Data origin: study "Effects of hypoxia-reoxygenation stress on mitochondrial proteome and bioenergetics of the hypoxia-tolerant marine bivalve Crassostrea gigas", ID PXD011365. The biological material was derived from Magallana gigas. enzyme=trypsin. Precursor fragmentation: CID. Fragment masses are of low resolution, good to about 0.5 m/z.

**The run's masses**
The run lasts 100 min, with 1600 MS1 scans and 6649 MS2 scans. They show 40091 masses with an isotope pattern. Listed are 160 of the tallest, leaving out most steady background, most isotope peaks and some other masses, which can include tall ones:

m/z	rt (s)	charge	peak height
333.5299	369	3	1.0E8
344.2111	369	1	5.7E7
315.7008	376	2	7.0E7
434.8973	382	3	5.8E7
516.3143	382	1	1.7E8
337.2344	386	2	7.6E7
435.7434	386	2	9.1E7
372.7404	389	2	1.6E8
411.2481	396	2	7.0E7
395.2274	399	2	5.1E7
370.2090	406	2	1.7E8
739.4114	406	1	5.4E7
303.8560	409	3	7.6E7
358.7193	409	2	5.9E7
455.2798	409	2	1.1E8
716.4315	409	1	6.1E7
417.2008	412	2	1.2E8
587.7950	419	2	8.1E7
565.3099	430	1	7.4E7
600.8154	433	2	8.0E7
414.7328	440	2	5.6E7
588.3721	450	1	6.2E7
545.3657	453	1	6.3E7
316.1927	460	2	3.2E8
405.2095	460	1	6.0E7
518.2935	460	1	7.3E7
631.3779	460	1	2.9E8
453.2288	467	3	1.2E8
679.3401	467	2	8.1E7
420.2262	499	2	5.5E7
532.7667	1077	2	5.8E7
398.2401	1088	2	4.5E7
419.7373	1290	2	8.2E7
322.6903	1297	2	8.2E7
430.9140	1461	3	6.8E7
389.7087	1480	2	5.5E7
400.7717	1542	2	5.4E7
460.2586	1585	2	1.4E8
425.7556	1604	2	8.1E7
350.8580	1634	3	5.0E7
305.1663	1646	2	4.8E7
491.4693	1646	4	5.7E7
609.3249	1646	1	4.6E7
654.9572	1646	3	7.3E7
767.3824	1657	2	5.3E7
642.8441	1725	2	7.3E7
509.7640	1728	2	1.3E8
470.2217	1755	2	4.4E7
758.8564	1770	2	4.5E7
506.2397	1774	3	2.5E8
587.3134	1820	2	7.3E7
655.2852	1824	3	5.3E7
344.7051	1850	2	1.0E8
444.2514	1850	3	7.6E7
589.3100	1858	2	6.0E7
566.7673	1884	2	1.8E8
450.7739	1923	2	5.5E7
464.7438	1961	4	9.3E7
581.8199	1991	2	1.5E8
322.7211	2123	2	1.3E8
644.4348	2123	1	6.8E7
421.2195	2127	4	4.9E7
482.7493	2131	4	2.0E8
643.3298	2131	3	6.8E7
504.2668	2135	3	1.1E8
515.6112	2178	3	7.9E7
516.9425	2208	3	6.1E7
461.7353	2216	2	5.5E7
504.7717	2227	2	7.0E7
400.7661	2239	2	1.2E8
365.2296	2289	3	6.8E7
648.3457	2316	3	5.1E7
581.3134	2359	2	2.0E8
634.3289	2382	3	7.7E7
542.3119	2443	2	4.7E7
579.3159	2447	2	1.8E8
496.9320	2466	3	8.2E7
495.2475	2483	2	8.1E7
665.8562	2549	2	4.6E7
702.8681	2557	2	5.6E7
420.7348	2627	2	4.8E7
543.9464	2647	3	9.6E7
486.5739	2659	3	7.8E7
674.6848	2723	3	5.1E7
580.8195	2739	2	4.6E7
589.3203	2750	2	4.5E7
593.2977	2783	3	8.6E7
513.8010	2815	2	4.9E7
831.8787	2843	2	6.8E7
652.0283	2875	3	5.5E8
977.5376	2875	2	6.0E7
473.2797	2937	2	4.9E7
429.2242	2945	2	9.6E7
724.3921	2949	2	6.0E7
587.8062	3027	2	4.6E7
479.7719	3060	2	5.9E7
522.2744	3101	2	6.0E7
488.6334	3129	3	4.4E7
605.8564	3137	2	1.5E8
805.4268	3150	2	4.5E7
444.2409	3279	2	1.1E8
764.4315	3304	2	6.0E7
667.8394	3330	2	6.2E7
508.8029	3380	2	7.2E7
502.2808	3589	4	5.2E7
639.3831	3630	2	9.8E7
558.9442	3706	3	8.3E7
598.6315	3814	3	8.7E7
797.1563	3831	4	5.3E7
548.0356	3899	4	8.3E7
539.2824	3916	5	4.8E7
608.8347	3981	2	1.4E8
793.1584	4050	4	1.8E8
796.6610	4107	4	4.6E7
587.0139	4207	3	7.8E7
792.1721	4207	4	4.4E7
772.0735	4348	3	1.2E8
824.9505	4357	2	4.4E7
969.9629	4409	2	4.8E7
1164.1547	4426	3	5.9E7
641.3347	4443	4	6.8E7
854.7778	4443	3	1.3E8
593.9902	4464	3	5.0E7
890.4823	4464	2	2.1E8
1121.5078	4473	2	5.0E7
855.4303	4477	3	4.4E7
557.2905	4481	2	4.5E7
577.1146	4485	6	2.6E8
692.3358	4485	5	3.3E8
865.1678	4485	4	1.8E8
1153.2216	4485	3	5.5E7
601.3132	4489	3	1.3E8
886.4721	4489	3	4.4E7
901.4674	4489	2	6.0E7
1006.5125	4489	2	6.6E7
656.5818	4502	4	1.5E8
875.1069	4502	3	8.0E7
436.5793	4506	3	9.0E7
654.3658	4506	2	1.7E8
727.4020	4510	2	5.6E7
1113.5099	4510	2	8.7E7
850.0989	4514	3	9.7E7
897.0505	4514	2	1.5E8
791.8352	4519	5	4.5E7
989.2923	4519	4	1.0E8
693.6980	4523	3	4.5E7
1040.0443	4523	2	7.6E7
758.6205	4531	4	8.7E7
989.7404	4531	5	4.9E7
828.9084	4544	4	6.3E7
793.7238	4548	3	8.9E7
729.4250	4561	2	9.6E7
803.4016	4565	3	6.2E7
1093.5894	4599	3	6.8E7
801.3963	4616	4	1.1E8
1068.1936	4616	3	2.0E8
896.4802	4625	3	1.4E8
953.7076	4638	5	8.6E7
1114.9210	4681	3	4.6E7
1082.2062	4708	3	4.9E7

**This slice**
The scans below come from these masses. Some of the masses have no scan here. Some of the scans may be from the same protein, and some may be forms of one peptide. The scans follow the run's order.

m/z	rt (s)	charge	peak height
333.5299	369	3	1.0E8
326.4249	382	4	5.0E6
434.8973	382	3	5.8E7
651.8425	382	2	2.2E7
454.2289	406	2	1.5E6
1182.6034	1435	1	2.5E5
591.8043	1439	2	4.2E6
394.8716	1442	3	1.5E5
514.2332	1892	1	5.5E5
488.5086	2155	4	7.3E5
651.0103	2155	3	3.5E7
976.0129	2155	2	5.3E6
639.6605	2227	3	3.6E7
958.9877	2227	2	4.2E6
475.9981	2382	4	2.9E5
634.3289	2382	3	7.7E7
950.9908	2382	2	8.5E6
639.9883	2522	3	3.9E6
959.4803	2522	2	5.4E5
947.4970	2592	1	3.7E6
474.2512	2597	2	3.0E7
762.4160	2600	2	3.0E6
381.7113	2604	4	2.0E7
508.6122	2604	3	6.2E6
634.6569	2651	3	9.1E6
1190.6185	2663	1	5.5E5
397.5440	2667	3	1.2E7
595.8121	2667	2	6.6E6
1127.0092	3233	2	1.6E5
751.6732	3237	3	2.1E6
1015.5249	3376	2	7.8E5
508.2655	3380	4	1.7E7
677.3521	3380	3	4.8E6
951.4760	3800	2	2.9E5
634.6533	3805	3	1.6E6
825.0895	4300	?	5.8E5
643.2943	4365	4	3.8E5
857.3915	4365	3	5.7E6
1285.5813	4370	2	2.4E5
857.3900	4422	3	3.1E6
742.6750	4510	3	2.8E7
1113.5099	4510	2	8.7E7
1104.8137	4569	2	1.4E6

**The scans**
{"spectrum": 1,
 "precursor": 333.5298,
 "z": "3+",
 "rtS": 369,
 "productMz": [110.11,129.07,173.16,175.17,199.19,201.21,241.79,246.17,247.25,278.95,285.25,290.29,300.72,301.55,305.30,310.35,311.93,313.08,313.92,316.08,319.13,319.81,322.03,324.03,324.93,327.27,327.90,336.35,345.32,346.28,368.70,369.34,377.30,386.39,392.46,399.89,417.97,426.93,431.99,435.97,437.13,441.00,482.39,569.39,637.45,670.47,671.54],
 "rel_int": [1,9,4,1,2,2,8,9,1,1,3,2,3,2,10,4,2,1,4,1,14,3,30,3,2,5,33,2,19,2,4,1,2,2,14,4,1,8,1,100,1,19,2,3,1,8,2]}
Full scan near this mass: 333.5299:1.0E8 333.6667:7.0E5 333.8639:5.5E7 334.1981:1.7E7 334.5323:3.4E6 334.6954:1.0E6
Candidates:
- KSITSHVAR (99%)
Interpreted peaks: 435.97 -> y8^2; 345.32 -> y3; 319.13 -> b6-H2O^2 or b6-NH3^2; 392.46 -> y7^2; 246.17 -> y2; 426.93 -> y8-H2O^2; 241.79 -> y4^2; 670.47 -> y6; 173.16 -> y3^2; 569.39 -> y5; 482.39 -> y4; 377.30 -> b7^2; 671.54 -> y6 13C

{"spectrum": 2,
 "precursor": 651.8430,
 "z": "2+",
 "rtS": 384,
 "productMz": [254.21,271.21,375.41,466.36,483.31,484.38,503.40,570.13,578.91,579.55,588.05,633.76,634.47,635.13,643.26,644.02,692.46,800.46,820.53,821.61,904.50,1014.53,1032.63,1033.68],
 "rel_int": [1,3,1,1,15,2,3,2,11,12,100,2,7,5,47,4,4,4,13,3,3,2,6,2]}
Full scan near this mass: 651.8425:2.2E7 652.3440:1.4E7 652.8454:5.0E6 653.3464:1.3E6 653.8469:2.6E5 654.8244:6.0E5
Candidates:
- NRPDSTELSRK (99%)
Interpreted peaks: 643.26 -> prec-H2O^2; 483.31 -> b4; 820.53 -> y7; 578.91 -> b10^2; 1032.63 -> y9; 800.46 -> b7; 821.61 -> y7 13C; 503.40 -> y4; 271.21 -> b2; 484.38 -> b4 13C; 1033.68 -> y9 13C; 254.21 -> b2-NH3; 466.36 -> b4-NH3

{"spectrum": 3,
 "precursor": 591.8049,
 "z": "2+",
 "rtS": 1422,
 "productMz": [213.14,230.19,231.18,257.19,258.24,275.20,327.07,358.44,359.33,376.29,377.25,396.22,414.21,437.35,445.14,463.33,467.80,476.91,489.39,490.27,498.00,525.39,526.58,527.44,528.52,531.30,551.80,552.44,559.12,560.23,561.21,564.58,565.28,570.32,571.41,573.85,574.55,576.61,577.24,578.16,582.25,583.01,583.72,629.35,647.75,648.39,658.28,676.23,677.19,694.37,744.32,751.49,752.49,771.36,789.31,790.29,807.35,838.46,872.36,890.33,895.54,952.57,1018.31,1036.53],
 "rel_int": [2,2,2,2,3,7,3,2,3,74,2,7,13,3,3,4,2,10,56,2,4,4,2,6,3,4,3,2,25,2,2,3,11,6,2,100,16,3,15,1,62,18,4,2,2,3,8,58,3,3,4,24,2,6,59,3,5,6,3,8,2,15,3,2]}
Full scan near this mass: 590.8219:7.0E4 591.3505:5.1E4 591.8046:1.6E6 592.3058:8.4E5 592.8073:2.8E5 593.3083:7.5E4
Candidates:
- ETGGSYVITQK (99%)
Interpreted peaks: 376.29 -> y3; 489.39 -> y4; 751.49 -> y6; 577.24 -> b6-H2O; 952.57 -> y9; 414.21 -> b5-H2O; 476.91 -> y9^2; 890.33 -> b9-H2O; 275.20 -> y2; 570.32 -> y5-H2O; 838.46 -> y7; 527.44 -> y10^2; 807.35 -> b8; 359.33 -> y3-NH3; 694.37 -> b7; 258.24 -> y2-NH3; 895.54 -> y8; 213.14 -> b2-H2O; 490.27 -> y4 13C; 377.25 -> y3 13C; 257.19 -> y2-H2O; 231.18 -> b2; 752.49 -> y6 13C; 578.16 -> b6-H2O 13C

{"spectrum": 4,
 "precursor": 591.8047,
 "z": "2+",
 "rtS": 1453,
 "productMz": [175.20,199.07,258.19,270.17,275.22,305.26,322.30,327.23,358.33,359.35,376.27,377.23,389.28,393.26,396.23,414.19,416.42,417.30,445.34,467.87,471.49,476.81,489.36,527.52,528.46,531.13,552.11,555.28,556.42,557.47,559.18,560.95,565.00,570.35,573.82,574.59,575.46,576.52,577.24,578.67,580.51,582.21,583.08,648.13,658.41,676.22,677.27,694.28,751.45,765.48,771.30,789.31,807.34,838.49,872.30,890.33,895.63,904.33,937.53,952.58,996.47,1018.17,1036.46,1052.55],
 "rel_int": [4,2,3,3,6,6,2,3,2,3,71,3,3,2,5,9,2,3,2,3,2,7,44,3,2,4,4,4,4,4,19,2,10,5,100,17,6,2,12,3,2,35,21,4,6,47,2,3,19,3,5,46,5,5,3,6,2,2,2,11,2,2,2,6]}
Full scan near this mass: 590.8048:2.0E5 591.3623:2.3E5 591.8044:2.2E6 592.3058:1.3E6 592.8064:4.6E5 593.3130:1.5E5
The same precursor as scan 3. Recurring here: that scan's y2, y3, y4, y6, y7, y8, y9 and y9^2.
Candidates:
- ETGGSYVITQK (99%)
Interpreted peaks: 376.27 -> y3; 489.36 -> y4; 751.45 -> y6; 577.24 -> b6-H2O; 952.58 -> y9; 414.19 -> b5-H2O; 476.81 -> y9^2; 275.22 -> y2; 838.49 -> y7; 807.34 -> b8; 570.35 -> y5-H2O; 327.23 -> b4-H2O; 270.17 -> b3-H2O; 694.28 -> b7; 377.23 -> y3 13C; 258.19 -> y2-NH3; 358.33 -> y3-H2O; 895.63 -> y8; 1036.46 -> b10

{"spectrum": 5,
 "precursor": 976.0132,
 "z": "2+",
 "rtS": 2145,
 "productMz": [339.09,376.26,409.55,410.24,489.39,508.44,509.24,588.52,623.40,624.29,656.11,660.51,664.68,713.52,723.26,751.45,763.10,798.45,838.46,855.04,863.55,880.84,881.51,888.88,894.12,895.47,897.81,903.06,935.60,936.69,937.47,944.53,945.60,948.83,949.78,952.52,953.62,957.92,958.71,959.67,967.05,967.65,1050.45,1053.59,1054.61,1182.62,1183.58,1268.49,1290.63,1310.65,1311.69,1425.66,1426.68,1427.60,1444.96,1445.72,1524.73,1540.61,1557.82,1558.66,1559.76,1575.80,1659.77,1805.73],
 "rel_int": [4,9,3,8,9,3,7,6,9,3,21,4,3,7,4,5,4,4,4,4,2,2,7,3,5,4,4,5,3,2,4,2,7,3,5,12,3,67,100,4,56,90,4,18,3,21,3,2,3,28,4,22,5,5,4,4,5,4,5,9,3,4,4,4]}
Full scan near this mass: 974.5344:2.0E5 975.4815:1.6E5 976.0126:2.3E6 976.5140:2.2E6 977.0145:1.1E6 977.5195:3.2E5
Against scan 3, the neutral mass is about 768.42 Da heavier. The peaks in common include that scan's y3, y4, y7, y8 and y9. Moved by the same mass: that scan's b8 to 1575.80 (b15 here).
Candidates:
- QNIAVDKETGGSYVITQK (99%)
Interpreted peaks: 967.05 -> prec-H2O^2; 1310.65 -> y12; 1425.66 -> y13; 1182.62 -> y11; 656.11 -> y12^2; 1053.59 -> y10; 952.52 -> y9; 623.40 -> b6-H2O; 376.26 -> y3; 1558.66 -> b15-NH3; 489.39 -> y4; 410.24 -> b4-NH3; 509.24 -> b5-NH3; 881.51 -> b8-NH3; 713.52 -> y13^2; 588.52 -> y5; 1557.82 -> b15-H2O; 1524.73 -> y14; 1426.68 -> y13 13C; 1311.69 -> y12 13C; 895.47 -> y8; 855.04 -> y16^2; 1659.77 -> b16-NH3; 763.10 -> y14^2; 798.45 -> y15^2; 1445.72 -> b14-NH3; 339.09 -> b3-NH3; 1575.80 -> b15; 838.46 -> y7; 953.62 -> y9 13C; 935.60 -> y9-NH3; 508.44 -> b5-H2O; 1559.76 -> b15-NH3 13C; 1054.61 -> y10 13C; 936.69 -> y9-NH3 13C

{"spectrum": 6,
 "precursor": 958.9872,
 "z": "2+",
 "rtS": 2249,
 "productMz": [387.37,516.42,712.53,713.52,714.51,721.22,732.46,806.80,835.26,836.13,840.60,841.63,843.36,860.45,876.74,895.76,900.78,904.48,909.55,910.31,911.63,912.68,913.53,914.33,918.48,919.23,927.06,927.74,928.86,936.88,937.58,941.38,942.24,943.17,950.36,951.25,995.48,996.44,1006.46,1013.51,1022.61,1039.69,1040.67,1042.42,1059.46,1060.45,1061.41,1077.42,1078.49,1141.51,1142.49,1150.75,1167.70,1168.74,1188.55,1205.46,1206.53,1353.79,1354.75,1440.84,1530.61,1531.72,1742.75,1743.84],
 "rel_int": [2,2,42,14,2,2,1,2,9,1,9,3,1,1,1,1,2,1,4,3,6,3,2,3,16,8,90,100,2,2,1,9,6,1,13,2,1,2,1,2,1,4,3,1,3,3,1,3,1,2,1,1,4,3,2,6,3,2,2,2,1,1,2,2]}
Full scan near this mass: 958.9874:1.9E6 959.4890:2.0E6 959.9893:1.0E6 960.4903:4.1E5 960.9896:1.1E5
Candidates:
- M[+15.9949]TGGNSWQQAKPVEIVR (99%)
Interpreted peaks: 712.53 -> y6; 713.52 -> y6 13C; 950.36 -> prec-H2O^2; 840.60 -> y7; 835.26 -> y15^2; 1205.46 -> b11; 911.63 -> y8; 1167.70 -> y10; 1039.69 -> y9; 1077.42 -> b10; 1206.53 -> b11 13C; 841.63 -> y7 13C; 1060.45 -> b10-NH3; 912.68 -> y8 13C; 1040.67 -> y9 13C; 1168.74 -> y10 13C; 1059.46 -> b10-H2O; 387.37 -> y3; 516.42 -> y4; 1353.79 -> y11; 1354.75 -> y11 13C; 1078.49 -> b10 13C; 1006.46 -> b9; 1061.41 -> b10-NH3 13C

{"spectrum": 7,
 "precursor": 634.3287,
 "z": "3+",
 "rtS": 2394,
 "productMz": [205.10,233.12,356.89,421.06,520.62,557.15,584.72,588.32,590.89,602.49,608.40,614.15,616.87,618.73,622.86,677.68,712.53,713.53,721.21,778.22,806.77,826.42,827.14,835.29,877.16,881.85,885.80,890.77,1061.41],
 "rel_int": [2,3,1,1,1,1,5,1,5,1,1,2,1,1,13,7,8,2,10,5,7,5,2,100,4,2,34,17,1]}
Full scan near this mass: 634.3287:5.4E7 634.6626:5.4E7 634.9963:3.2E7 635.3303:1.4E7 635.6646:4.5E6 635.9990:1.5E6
Candidates:
- MTGGNSWQQAKPVEIVR (99%)
Interpreted peaks: 835.29 -> y15^2; 885.80 -> y16^2; 721.21 -> y12^2; 712.53 -> y6; 677.68 -> y11^2; 806.77 -> y14^2; 778.22 -> y13^2; 590.89 -> y16^3; 233.12 -> b2; 713.53 -> y6 13C

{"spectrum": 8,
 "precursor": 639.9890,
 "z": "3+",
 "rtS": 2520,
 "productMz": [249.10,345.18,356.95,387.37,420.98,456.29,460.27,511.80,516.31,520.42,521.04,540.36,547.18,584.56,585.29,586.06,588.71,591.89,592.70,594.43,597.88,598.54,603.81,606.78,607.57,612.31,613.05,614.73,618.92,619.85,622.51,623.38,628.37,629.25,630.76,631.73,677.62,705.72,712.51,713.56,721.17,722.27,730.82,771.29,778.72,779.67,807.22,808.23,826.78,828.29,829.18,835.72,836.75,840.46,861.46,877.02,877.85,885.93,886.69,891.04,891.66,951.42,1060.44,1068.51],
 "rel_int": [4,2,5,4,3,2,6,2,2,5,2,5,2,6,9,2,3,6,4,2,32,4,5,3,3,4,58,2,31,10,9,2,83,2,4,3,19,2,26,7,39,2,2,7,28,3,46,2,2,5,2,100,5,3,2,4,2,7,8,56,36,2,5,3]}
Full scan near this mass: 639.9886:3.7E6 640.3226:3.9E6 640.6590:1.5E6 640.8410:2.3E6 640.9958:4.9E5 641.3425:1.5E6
Relative to scan 6, the neutral mass is about 0.99 Da heavier. Recurring here: that scan's y3, y4, y6, y7 and y15^2.
Candidates:
- M[+15.9949]TGGN[+0.9840]SWQQAKPVEIVR (85%)
- M[+15.9949]TGGNSWQ[+0.9840]QAKPVEIVR (5%)
- M[+15.9949]TGGNSWQQ[+0.9840]AKPVEIVR (5%)
The site of the modification is ambiguous.
Interpreted peaks under the best match: 835.72 -> y15^2; 807.22 -> y14^2; 721.17 -> y12^2; 778.72 -> y13^2; 712.51 -> y6; 677.62 -> y11^2; 885.93 -> y16^2; 713.56 -> y6 13C; 584.56 -> y10^2; 1060.44 -> b10-H2O; 603.81 -> b11^2; 520.42 -> y9^2; 249.10 -> b2; 387.37 -> y3; 840.46 -> y7; 516.31 -> y4; 345.18 -> b4-H2O; 547.18 -> b6-H2O

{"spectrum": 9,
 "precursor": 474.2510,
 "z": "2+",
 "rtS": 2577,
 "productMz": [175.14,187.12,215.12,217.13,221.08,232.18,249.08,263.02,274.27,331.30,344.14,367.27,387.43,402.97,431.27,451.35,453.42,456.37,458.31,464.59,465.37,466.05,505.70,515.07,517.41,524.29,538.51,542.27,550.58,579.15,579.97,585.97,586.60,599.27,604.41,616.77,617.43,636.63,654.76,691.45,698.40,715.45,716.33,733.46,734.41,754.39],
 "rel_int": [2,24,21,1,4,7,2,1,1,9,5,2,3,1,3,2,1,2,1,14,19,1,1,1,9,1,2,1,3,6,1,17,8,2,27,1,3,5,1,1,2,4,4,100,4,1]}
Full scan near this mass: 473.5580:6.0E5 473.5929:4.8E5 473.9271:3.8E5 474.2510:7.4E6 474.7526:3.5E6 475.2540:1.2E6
Candidates:
- TLESWVGR (99%)
Interpreted peaks: 733.46 -> y6; 604.41 -> y5; 187.12 -> a2; 215.12 -> b2; 465.37 -> prec-H2O^2; 331.30 -> y3; 517.41 -> y4; 232.18 -> y2; 344.14 -> b3; 715.45 -> y6-H2O; 734.41 -> y6 13C; 431.27 -> b4; 617.43 -> b5; 599.27 -> b5-H2O

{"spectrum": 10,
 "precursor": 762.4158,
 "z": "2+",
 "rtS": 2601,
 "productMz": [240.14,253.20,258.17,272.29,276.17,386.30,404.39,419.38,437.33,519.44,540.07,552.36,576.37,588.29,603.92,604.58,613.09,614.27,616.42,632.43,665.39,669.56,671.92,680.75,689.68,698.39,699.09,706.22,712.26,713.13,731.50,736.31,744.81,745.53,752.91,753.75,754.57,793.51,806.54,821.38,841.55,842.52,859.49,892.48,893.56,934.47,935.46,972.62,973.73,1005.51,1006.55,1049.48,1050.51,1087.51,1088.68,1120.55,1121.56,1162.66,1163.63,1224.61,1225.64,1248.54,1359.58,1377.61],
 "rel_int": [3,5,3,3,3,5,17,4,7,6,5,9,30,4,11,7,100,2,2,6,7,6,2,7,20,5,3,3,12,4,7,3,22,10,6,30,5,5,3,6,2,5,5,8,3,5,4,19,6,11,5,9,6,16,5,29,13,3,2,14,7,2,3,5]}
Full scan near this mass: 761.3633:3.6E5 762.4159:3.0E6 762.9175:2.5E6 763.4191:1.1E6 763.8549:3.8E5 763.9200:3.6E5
Candidates:
- WIHDLQVIDKEK (99%)
Interpreted peaks: 613.09 -> y10^2; 753.75 -> prec-H2O^2; 1120.55 -> b9; 689.68 -> b11^2; 972.62 -> y8; 404.39 -> y3; 1087.51 -> y9; 1224.61 -> y10; 1121.56 -> b9 13C; 603.92 -> y10-H2O^2; 1005.51 -> b8; 552.36 -> b4; 892.48 -> b7; 731.50 -> y6; 665.39 -> b5; 437.33 -> b3; 1225.64 -> y10 13C; 669.56 -> y11^2; 973.73 -> y8 13C; 632.43 -> y5; 519.44 -> y4; 1088.68 -> y9 13C; 793.51 -> b6; 1006.55 -> b8 13C; 1377.61 -> b11; 842.52 -> y7-NH3; 386.30 -> y3-H2O; 859.49 -> y7; 419.38 -> b3-H2O; 272.29 -> a2; 258.17 -> y2-H2O; 276.17 -> y2; 893.56 -> b7 13C; 1248.54 -> b10; 841.55 -> y7-H2O

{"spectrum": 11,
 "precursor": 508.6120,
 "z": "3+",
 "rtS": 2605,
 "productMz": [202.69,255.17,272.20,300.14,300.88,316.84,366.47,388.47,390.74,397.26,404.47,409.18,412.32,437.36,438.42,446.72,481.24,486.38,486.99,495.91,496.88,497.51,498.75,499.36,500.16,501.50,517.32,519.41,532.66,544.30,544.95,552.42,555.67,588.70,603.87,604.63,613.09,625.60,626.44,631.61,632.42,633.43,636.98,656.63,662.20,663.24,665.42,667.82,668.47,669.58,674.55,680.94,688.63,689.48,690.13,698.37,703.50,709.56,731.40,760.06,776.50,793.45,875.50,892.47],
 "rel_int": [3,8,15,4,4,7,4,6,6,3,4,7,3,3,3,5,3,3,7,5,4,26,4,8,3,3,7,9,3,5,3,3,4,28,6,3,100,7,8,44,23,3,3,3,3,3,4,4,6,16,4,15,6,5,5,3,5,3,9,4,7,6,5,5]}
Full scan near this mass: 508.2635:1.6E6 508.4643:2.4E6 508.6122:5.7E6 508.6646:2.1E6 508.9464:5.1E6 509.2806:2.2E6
Same neutral mass as scan 10, at another charge and at about the same time. Recurring here: scan 10's b3, b5, b6, b7, y4, y6, y10^2 and y11^2.
Candidates:
- WIHDLQVIDKEK (99%)
Interpreted peaks: 613.09 -> y10^2; 669.58 -> y11^2; 272.20 -> a2; 519.41 -> y4; 731.40 -> y6; 793.45 -> b6; 892.47 -> b7; 300.14 -> b2; 665.42 -> b5; 437.36 -> b3

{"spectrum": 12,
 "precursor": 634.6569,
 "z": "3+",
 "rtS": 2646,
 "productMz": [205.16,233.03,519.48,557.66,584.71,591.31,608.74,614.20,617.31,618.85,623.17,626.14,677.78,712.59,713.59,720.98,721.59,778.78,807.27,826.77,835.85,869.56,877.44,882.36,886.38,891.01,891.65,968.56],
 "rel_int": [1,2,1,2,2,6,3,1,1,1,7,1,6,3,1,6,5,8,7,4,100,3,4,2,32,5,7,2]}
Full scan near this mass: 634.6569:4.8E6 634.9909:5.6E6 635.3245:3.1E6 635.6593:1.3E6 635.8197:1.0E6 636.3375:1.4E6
Compared with scan 7, the neutral mass is about 0.98 Da heavier. The peaks in common include that scan's b2, y11^2, y12^2 and y16^3.
Candidates:
- MTGGN[+0.9840]SWQQAKPVEIVR (60%)
- MTGGNSWQ[+0.9840]QAKPVEIVR (15%)
- MTGGNSWQQ[+0.9840]AKPVEIVR (15%)
The site of the modification is ambiguous.
Interpreted peaks under the best match: 835.85 -> y15^2; 886.38 -> y16^2; 778.78 -> y13^2; 807.27 -> y14^2; 591.31 -> y16^3; 677.78 -> y11^2; 720.98 -> y12^2; 233.03 -> b2

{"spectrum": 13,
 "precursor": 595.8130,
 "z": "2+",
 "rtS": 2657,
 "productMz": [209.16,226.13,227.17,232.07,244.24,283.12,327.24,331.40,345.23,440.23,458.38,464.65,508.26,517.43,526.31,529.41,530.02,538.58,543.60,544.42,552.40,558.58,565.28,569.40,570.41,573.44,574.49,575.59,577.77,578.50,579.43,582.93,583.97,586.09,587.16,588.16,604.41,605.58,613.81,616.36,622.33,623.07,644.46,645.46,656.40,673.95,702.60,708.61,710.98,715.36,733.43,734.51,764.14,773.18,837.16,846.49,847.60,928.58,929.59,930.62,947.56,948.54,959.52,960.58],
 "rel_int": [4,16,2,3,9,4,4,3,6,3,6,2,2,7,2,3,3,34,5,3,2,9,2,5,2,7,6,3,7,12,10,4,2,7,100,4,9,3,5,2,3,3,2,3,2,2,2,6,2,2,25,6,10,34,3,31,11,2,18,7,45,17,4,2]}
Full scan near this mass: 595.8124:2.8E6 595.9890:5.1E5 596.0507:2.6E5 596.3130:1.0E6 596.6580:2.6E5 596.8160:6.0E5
Relative to scan 9, this peptide measures about 243.12 Da heavier. The peaks in common include scan 9's y2, y3, y4, y5 and y6. Moved by the same mass: scan 9's b2 to 458.38 (b4 here).
Candidates:
- DKTLESWVGR (99%)
Interpreted peaks: 587.16 -> prec-H2O^2; 947.56 -> y8; 538.58 -> y9^2; 846.49 -> y7; 733.43 -> y6; 929.59 -> y8-H2O; 948.54 -> y8 13C; 226.13 -> b2-H2O; 847.60 -> y7 13C; 244.24 -> b2; 604.41 -> y5; 517.43 -> y4; 734.51 -> y6 13C; 458.38 -> b4; 345.23 -> b3; 569.40 -> b5-H2O; 327.24 -> b3-H2O; 959.52 -> b8; 605.58 -> y5 13C; 440.23 -> b4-H2O; 331.40 -> y3; 232.07 -> y2; 656.40 -> b6-H2O; 715.36 -> y6-H2O; 960.58 -> b8 13C

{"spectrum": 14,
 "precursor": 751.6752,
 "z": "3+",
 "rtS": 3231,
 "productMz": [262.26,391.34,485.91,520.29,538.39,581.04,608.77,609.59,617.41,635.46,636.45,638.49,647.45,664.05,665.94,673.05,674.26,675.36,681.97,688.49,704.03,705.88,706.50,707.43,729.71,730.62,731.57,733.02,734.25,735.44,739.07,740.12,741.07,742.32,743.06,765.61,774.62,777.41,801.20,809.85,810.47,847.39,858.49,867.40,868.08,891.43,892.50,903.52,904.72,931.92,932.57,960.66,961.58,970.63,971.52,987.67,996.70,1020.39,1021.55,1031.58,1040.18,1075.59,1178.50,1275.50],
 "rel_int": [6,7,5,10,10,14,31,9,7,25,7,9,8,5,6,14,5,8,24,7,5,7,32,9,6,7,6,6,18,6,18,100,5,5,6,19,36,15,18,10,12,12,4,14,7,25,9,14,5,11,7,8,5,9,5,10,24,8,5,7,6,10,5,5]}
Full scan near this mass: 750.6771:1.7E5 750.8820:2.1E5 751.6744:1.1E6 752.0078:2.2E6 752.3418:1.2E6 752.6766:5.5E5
Candidates:
- NGRDLSGFIDGTENAADEESR (99%)
Interpreted peaks: 774.62 -> b15^2; 706.50 -> y6; 608.77 -> b12-H2O^2 or b12-NH3^2; 891.43 -> y8; 635.46 -> y5; 996.70 -> b19^2; 681.97 -> b13^2; 765.61 -> b15-H2O^2; 739.07 -> b14^2; 777.41 -> y7; 673.05 -> b13-H2O^2; 867.40 -> b17^2; 581.04 -> y11-H2O^2; 847.39 -> b8; 931.92 -> b18^2; 538.39 -> b10^2 or b5-H2O; 809.85 -> b16^2; 1075.59 -> b10; 520.29 -> y4; 987.67 -> b19-H2O^2; 707.43 -> y6 13C; 892.50 -> y8 13C; 638.49 -> y12-H2O^2; 1020.39 -> y9; 960.66 -> b9; 647.45 -> y12^2; 391.34 -> y3; 636.45 -> y5 13C; 1040.18 -> b20^2; 262.26 -> y2; 704.03 -> y13^2; 961.58 -> b9 13C; 1178.50 -> y11; 1021.55 -> y9 13C; 858.49 -> b17-H2O^2

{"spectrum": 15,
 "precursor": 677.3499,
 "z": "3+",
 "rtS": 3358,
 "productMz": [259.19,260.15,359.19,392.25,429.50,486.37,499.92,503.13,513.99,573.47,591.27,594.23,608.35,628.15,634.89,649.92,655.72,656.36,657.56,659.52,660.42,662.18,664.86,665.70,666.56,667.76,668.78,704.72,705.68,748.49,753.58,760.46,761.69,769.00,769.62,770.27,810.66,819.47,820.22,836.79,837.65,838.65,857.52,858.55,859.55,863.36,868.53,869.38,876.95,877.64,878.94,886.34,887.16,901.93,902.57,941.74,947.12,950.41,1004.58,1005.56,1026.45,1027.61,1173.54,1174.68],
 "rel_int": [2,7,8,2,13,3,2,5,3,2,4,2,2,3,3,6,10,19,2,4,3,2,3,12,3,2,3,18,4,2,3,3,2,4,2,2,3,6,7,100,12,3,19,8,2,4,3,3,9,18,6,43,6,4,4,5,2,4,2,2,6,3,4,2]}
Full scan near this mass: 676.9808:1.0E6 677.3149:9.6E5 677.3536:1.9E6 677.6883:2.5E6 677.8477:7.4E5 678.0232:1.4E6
Candidates:
- NIKGTYWYFPGADELKK (98%)
Interpreted peaks: 857.52 -> y8; 429.50 -> y8^2; 655.72 -> b11-H2O^2 or b11-NH3^2; 858.55 -> y8 13C; 1026.45 -> b8; 901.93 -> y15^2; 863.36 -> b7; 1173.54 -> b9; 760.46 -> y7; 1027.61 -> b8 13C; 513.99 -> b8^2; 259.19 -> y4^2; 1004.58 -> y9; 1174.68 -> b9 13C

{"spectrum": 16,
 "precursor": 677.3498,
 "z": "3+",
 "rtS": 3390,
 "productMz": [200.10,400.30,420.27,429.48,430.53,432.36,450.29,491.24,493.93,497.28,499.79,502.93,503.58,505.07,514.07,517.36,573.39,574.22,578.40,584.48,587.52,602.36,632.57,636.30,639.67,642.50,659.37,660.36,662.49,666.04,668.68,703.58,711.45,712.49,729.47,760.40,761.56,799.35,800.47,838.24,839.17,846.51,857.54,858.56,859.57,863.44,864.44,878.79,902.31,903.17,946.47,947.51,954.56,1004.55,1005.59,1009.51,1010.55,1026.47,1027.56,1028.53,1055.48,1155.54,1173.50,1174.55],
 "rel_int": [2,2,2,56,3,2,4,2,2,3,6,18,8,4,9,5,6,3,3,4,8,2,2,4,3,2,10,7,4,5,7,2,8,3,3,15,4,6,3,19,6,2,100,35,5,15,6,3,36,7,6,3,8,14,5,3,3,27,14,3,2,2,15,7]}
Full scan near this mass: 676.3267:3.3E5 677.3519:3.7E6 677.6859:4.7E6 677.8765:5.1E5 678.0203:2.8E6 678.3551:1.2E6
Same precursor as scan 15. The peaks in common include that scan's b8, b8^2, b9, y7, y8, y8^2, y9 and y15^2.
Candidates:
- NIKGTYWYFPGADELKK (99%)
Interpreted peaks: 857.54 -> y8; 429.48 -> y8^2; 902.31 -> y15^2; 858.56 -> y8 13C; 1026.47 -> b8; 838.24 -> y14^2; 502.93 -> y9^2; 1173.50 -> b9; 863.44 -> b7; 760.40 -> y7; 1027.56 -> b8 13C; 1004.55 -> y9; 659.37 -> b6-H2O; 514.07 -> b8^2; 1174.55 -> b9 13C; 864.44 -> b7 13C; 517.36 -> y4; 1005.59 -> y9 13C; 584.48 -> y10^2; 761.56 -> y7 13C; 1009.51 -> b8-NH3; 497.28 -> b5-NH3; 200.10 -> a2; 1155.54 -> b9-H2O

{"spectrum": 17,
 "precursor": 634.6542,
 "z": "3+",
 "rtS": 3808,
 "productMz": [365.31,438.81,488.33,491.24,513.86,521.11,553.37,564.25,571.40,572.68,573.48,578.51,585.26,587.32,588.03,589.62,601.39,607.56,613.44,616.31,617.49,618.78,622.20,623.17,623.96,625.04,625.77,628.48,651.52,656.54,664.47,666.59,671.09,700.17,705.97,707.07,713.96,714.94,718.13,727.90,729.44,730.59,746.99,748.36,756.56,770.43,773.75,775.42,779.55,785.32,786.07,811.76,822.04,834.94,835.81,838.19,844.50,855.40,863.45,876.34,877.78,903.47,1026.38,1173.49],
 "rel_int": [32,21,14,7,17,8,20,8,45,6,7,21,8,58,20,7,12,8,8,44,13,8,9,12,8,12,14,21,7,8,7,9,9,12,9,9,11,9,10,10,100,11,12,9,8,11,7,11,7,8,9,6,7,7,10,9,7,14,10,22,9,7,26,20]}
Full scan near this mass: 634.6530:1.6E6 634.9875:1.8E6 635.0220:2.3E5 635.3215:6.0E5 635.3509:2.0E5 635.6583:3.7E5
Against scan 16, this peptide measures about 128.09 Da lighter. Shared peaks include that scan's b7, b8, b8^2 and b9. Shifted by that mass, divided by the ion's charge: scan 16's y8 to 729.44 (y7 here), y8^2 to 365.31 (y7^2 here), y9 to 876.34 (y8 here), y9^2 to 438.81 (y8^2 here), y14^2 to 773.75 (y13^2 here).
Candidates:
- NIKGTYWYFPGADELK (99%)
Interpreted peaks: 729.44 -> y7; 587.32 -> b9^2; 365.31 -> y7^2; 1026.38 -> b8; 876.34 -> y8; 438.81 -> y8^2; 1173.49 -> b9; 513.86 -> b8^2; 730.59 -> y7 13C; 863.45 -> b7; 748.36 -> b13-H2O^2; 613.44 -> y10^2; 773.75 -> y13^2; 822.04 -> b14^2; 664.47 -> b11^2

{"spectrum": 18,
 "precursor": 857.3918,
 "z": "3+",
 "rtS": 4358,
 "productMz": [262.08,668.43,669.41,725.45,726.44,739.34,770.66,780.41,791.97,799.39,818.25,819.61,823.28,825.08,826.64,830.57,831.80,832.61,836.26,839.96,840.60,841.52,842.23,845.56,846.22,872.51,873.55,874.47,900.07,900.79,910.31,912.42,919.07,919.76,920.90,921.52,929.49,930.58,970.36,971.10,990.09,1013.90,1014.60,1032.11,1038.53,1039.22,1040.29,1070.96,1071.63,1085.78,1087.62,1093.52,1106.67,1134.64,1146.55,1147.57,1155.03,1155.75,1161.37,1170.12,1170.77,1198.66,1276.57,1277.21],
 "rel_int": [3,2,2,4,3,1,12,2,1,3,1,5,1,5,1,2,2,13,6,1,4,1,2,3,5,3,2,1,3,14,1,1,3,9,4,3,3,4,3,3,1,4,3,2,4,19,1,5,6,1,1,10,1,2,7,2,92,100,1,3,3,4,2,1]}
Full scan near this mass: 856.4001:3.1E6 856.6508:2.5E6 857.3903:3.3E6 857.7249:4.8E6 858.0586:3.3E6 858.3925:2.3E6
Candidates:
- NM[+15.9949]PANSVESFEDVYSFVYKN[+0.9840]GR (90%)
Interpreted peaks: 1155.03 -> y20^2; 1039.22 -> b18-H2O^2; 770.66 -> y20^3; 1093.52 -> b10; 1070.96 -> y18^2; 1013.90 -> y17^2; 1198.66 -> b21^2; 262.08 -> b2; 1170.12 -> b20^2; 970.36 -> y16^2; 669.41 -> b12^2

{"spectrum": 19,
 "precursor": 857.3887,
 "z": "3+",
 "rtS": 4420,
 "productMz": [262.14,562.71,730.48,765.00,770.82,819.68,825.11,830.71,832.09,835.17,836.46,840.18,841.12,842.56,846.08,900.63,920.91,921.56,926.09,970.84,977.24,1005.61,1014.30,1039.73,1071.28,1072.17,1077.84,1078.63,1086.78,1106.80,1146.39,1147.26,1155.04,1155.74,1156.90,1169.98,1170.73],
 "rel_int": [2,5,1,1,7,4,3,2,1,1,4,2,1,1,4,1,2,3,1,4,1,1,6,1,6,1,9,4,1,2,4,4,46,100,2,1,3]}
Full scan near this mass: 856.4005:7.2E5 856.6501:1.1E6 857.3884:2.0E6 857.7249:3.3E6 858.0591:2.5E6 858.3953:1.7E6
The same precursor as scan 18. Shared peaks include that scan's b2, y16^2, y17^2, y18^2 and y20^2.
Candidates:
- NM[+15.9949]PANSVESFEDVYSFVYKN[+0.9840]GR (75%)
Interpreted peaks: 1155.04 -> y20^2; 1014.30 -> y17^2; 1071.28 -> y18^2; 970.84 -> y16^2; 819.68 -> y21^3; 262.14 -> b2; 920.91 -> y15^2; 1106.80 -> y19^2

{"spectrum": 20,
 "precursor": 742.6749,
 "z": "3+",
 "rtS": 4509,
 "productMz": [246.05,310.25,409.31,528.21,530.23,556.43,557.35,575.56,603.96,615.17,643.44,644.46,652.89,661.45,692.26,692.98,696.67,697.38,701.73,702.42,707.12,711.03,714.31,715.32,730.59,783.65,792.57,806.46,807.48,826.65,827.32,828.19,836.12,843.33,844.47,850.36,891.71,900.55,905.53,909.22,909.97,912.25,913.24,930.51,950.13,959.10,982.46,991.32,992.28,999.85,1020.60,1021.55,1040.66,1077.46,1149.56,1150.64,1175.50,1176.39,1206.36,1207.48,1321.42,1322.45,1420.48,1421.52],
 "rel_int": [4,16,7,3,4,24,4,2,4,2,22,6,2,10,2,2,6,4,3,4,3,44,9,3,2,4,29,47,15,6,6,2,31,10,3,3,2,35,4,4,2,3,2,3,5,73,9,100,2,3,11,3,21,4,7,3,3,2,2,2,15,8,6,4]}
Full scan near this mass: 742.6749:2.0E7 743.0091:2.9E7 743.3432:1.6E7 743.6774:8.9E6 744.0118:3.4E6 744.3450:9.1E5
Candidates:
- NMPANSVESFEDVYSFVYK (99%)
Interpreted peaks: 991.32 -> y17^2; 959.10 -> b17^2; 806.46 -> y6; 711.03 -> b13^2; 900.55 -> b16-H2O^2; 836.12 -> b15^2; 792.57 -> b14^2; 556.43 -> y4; 643.44 -> y5; 1040.66 -> b18^2; 310.25 -> y2; 1321.42 -> b12; 807.48 -> y6 13C; 1020.60 -> y8; 661.45 -> b12^2; 843.33 -> b8; 714.31 -> b7; 982.46 -> y17-NH3^2 or y17-H2O^2; 1322.45 -> b12 13C; 409.31 -> y3; 1149.56 -> y9; 644.46 -> y5 13C; 950.13 -> b17-H2O^2; 603.96 -> b11^2; 557.35 -> y4 13C; 1077.46 -> b10; 697.38 -> b7-NH3; 905.53 -> y7; 246.05 -> b2; 1021.55 -> y8 13C; 844.47 -> b8 13C; 715.32 -> b7 13C; 930.51 -> b9; 1150.64 -> y9 13C; 528.21 -> b5; 575.56 -> y9^2

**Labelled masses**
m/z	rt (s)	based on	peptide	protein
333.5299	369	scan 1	KSITSHVAR	Uncharacterized protein yfeX (K1RBF6)
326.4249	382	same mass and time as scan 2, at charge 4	NRPDSTELSRK	Uncharacterized protein yfeX (K1RBF6)
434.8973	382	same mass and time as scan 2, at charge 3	NRPDSTELSRK	Uncharacterized protein yfeX (K1RBF6)
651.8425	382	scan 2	NRPDSTELSRK	Uncharacterized protein yfeX (K1RBF6)
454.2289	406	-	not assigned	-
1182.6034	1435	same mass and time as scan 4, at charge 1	ETGGSYVITQK	Uncharacterized protein yfeX (K1RBF6)
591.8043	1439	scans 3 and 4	ETGGSYVITQK	Uncharacterized protein yfeX (K1RBF6)
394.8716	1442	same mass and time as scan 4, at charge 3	ETGGSYVITQK	Uncharacterized protein yfeX (K1RBF6)
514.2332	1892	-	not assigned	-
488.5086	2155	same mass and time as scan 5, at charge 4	QNIAVDKETGGSYVITQK	Uncharacterized protein yfeX (K1RBF6)
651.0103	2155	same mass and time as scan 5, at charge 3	QNIAVDKETGGSYVITQK	Uncharacterized protein yfeX (K1RBF6)
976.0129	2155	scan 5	QNIAVDKETGGSYVITQK	Uncharacterized protein yfeX (K1RBF6)
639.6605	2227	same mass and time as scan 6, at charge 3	M[+15.9949]TGGNSWQQAKPVEIVR	Uncharacterized protein yfeX (K1RBF6)
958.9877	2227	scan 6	M[+15.9949]TGGNSWQQAKPVEIVR	Uncharacterized protein yfeX (K1RBF6)
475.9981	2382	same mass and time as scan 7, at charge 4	MTGGNSWQQAKPVEIVR	Uncharacterized protein yfeX (K1RBF6)
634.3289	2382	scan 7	MTGGNSWQQAKPVEIVR	Uncharacterized protein yfeX (K1RBF6)
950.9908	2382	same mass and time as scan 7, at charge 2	MTGGNSWQQAKPVEIVR	Uncharacterized protein yfeX (K1RBF6)
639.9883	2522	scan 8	M[+15.9949]TGGN[+0.9840]SWQQAKPVEIVR (site uncertain)	Uncharacterized protein yfeX (K1RBF6)
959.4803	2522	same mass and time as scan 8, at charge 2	M[+15.9949]TGGN[+0.9840]SWQQAKPVEIVR (site uncertain)	Uncharacterized protein yfeX (K1RBF6)
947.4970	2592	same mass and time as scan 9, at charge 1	TLESWVGR	Uncharacterized protein yfeX (K1RBF6)
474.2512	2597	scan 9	TLESWVGR	Uncharacterized protein yfeX (K1RBF6)
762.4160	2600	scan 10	WIHDLQVIDKEK	Uncharacterized protein yfeX (K1RBF6)
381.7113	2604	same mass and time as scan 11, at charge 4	WIHDLQVIDKEK	Uncharacterized protein yfeX (K1RBF6)
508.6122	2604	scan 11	WIHDLQVIDKEK	Uncharacterized protein yfeX (K1RBF6)
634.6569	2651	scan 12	MTGGN[+0.9840]SWQQAKPVEIVR (site uncertain)	Uncharacterized protein yfeX (K1RBF6)
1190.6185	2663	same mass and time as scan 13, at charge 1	DKTLESWVGR	Uncharacterized protein yfeX (K1RBF6)
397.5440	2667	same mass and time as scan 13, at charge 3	DKTLESWVGR	Uncharacterized protein yfeX (K1RBF6)
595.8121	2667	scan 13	DKTLESWVGR	Uncharacterized protein yfeX (K1RBF6)
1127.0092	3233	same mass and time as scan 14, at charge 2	NGRDLSGFIDGTENAADEESR	Uncharacterized protein yfeX (K1RBF6)
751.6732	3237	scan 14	NGRDLSGFIDGTENAADEESR	Uncharacterized protein yfeX (K1RBF6)
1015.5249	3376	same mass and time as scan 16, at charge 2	NIKGTYWYFPGADELKK	Uncharacterized protein yfeX (K1RBF6)
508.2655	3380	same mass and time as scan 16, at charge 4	NIKGTYWYFPGADELKK	Uncharacterized protein yfeX (K1RBF6)
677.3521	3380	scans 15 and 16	NIKGTYWYFPGADELKK	Uncharacterized protein yfeX (K1RBF6)
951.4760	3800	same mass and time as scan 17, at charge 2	NIKGTYWYFPGADELK	Uncharacterized protein yfeX (K1RBF6)
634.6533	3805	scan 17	NIKGTYWYFPGADELK	Uncharacterized protein yfeX (K1RBF6)
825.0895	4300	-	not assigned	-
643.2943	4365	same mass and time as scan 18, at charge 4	NM[+15.9949]PANSVESFEDVYSFVYKN[+0.9840]GR	Uncharacterized protein yfeX (K1RBF6)
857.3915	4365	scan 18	NM[+15.9949]PANSVESFEDVYSFVYKN[+0.9840]GR	Uncharacterized protein yfeX (K1RBF6)
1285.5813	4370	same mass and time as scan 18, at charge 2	NM[+15.9949]PANSVESFEDVYSFVYKN[+0.9840]GR	Uncharacterized protein yfeX (K1RBF6)
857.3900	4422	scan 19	NM[+15.9949]PANSVESFEDVYSFVYKN[+0.9840]GR (uncertain)	Uncharacterized protein yfeX (K1RBF6), if the peptide is right
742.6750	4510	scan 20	NMPANSVESFEDVYSFVYK	Uncharacterized protein yfeX (K1RBF6)
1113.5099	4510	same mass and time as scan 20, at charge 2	NMPANSVESFEDVYSFVYK	Uncharacterized protein yfeX (K1RBF6)
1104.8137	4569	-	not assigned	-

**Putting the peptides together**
- Scans 1, 2, 3, 4, 5, 6, 7, 8, 9, 10, 11, 12, 13, 14, 15, 16, 17, 18 and 20: 13 peptides of Uncharacterized protein yfeX (CGI_10018053, K1RBF6, Magallana gigas). These scans cover residues 138-236, 269-285 and 336-352 of its 354 residues. Scan 19 may belong here too.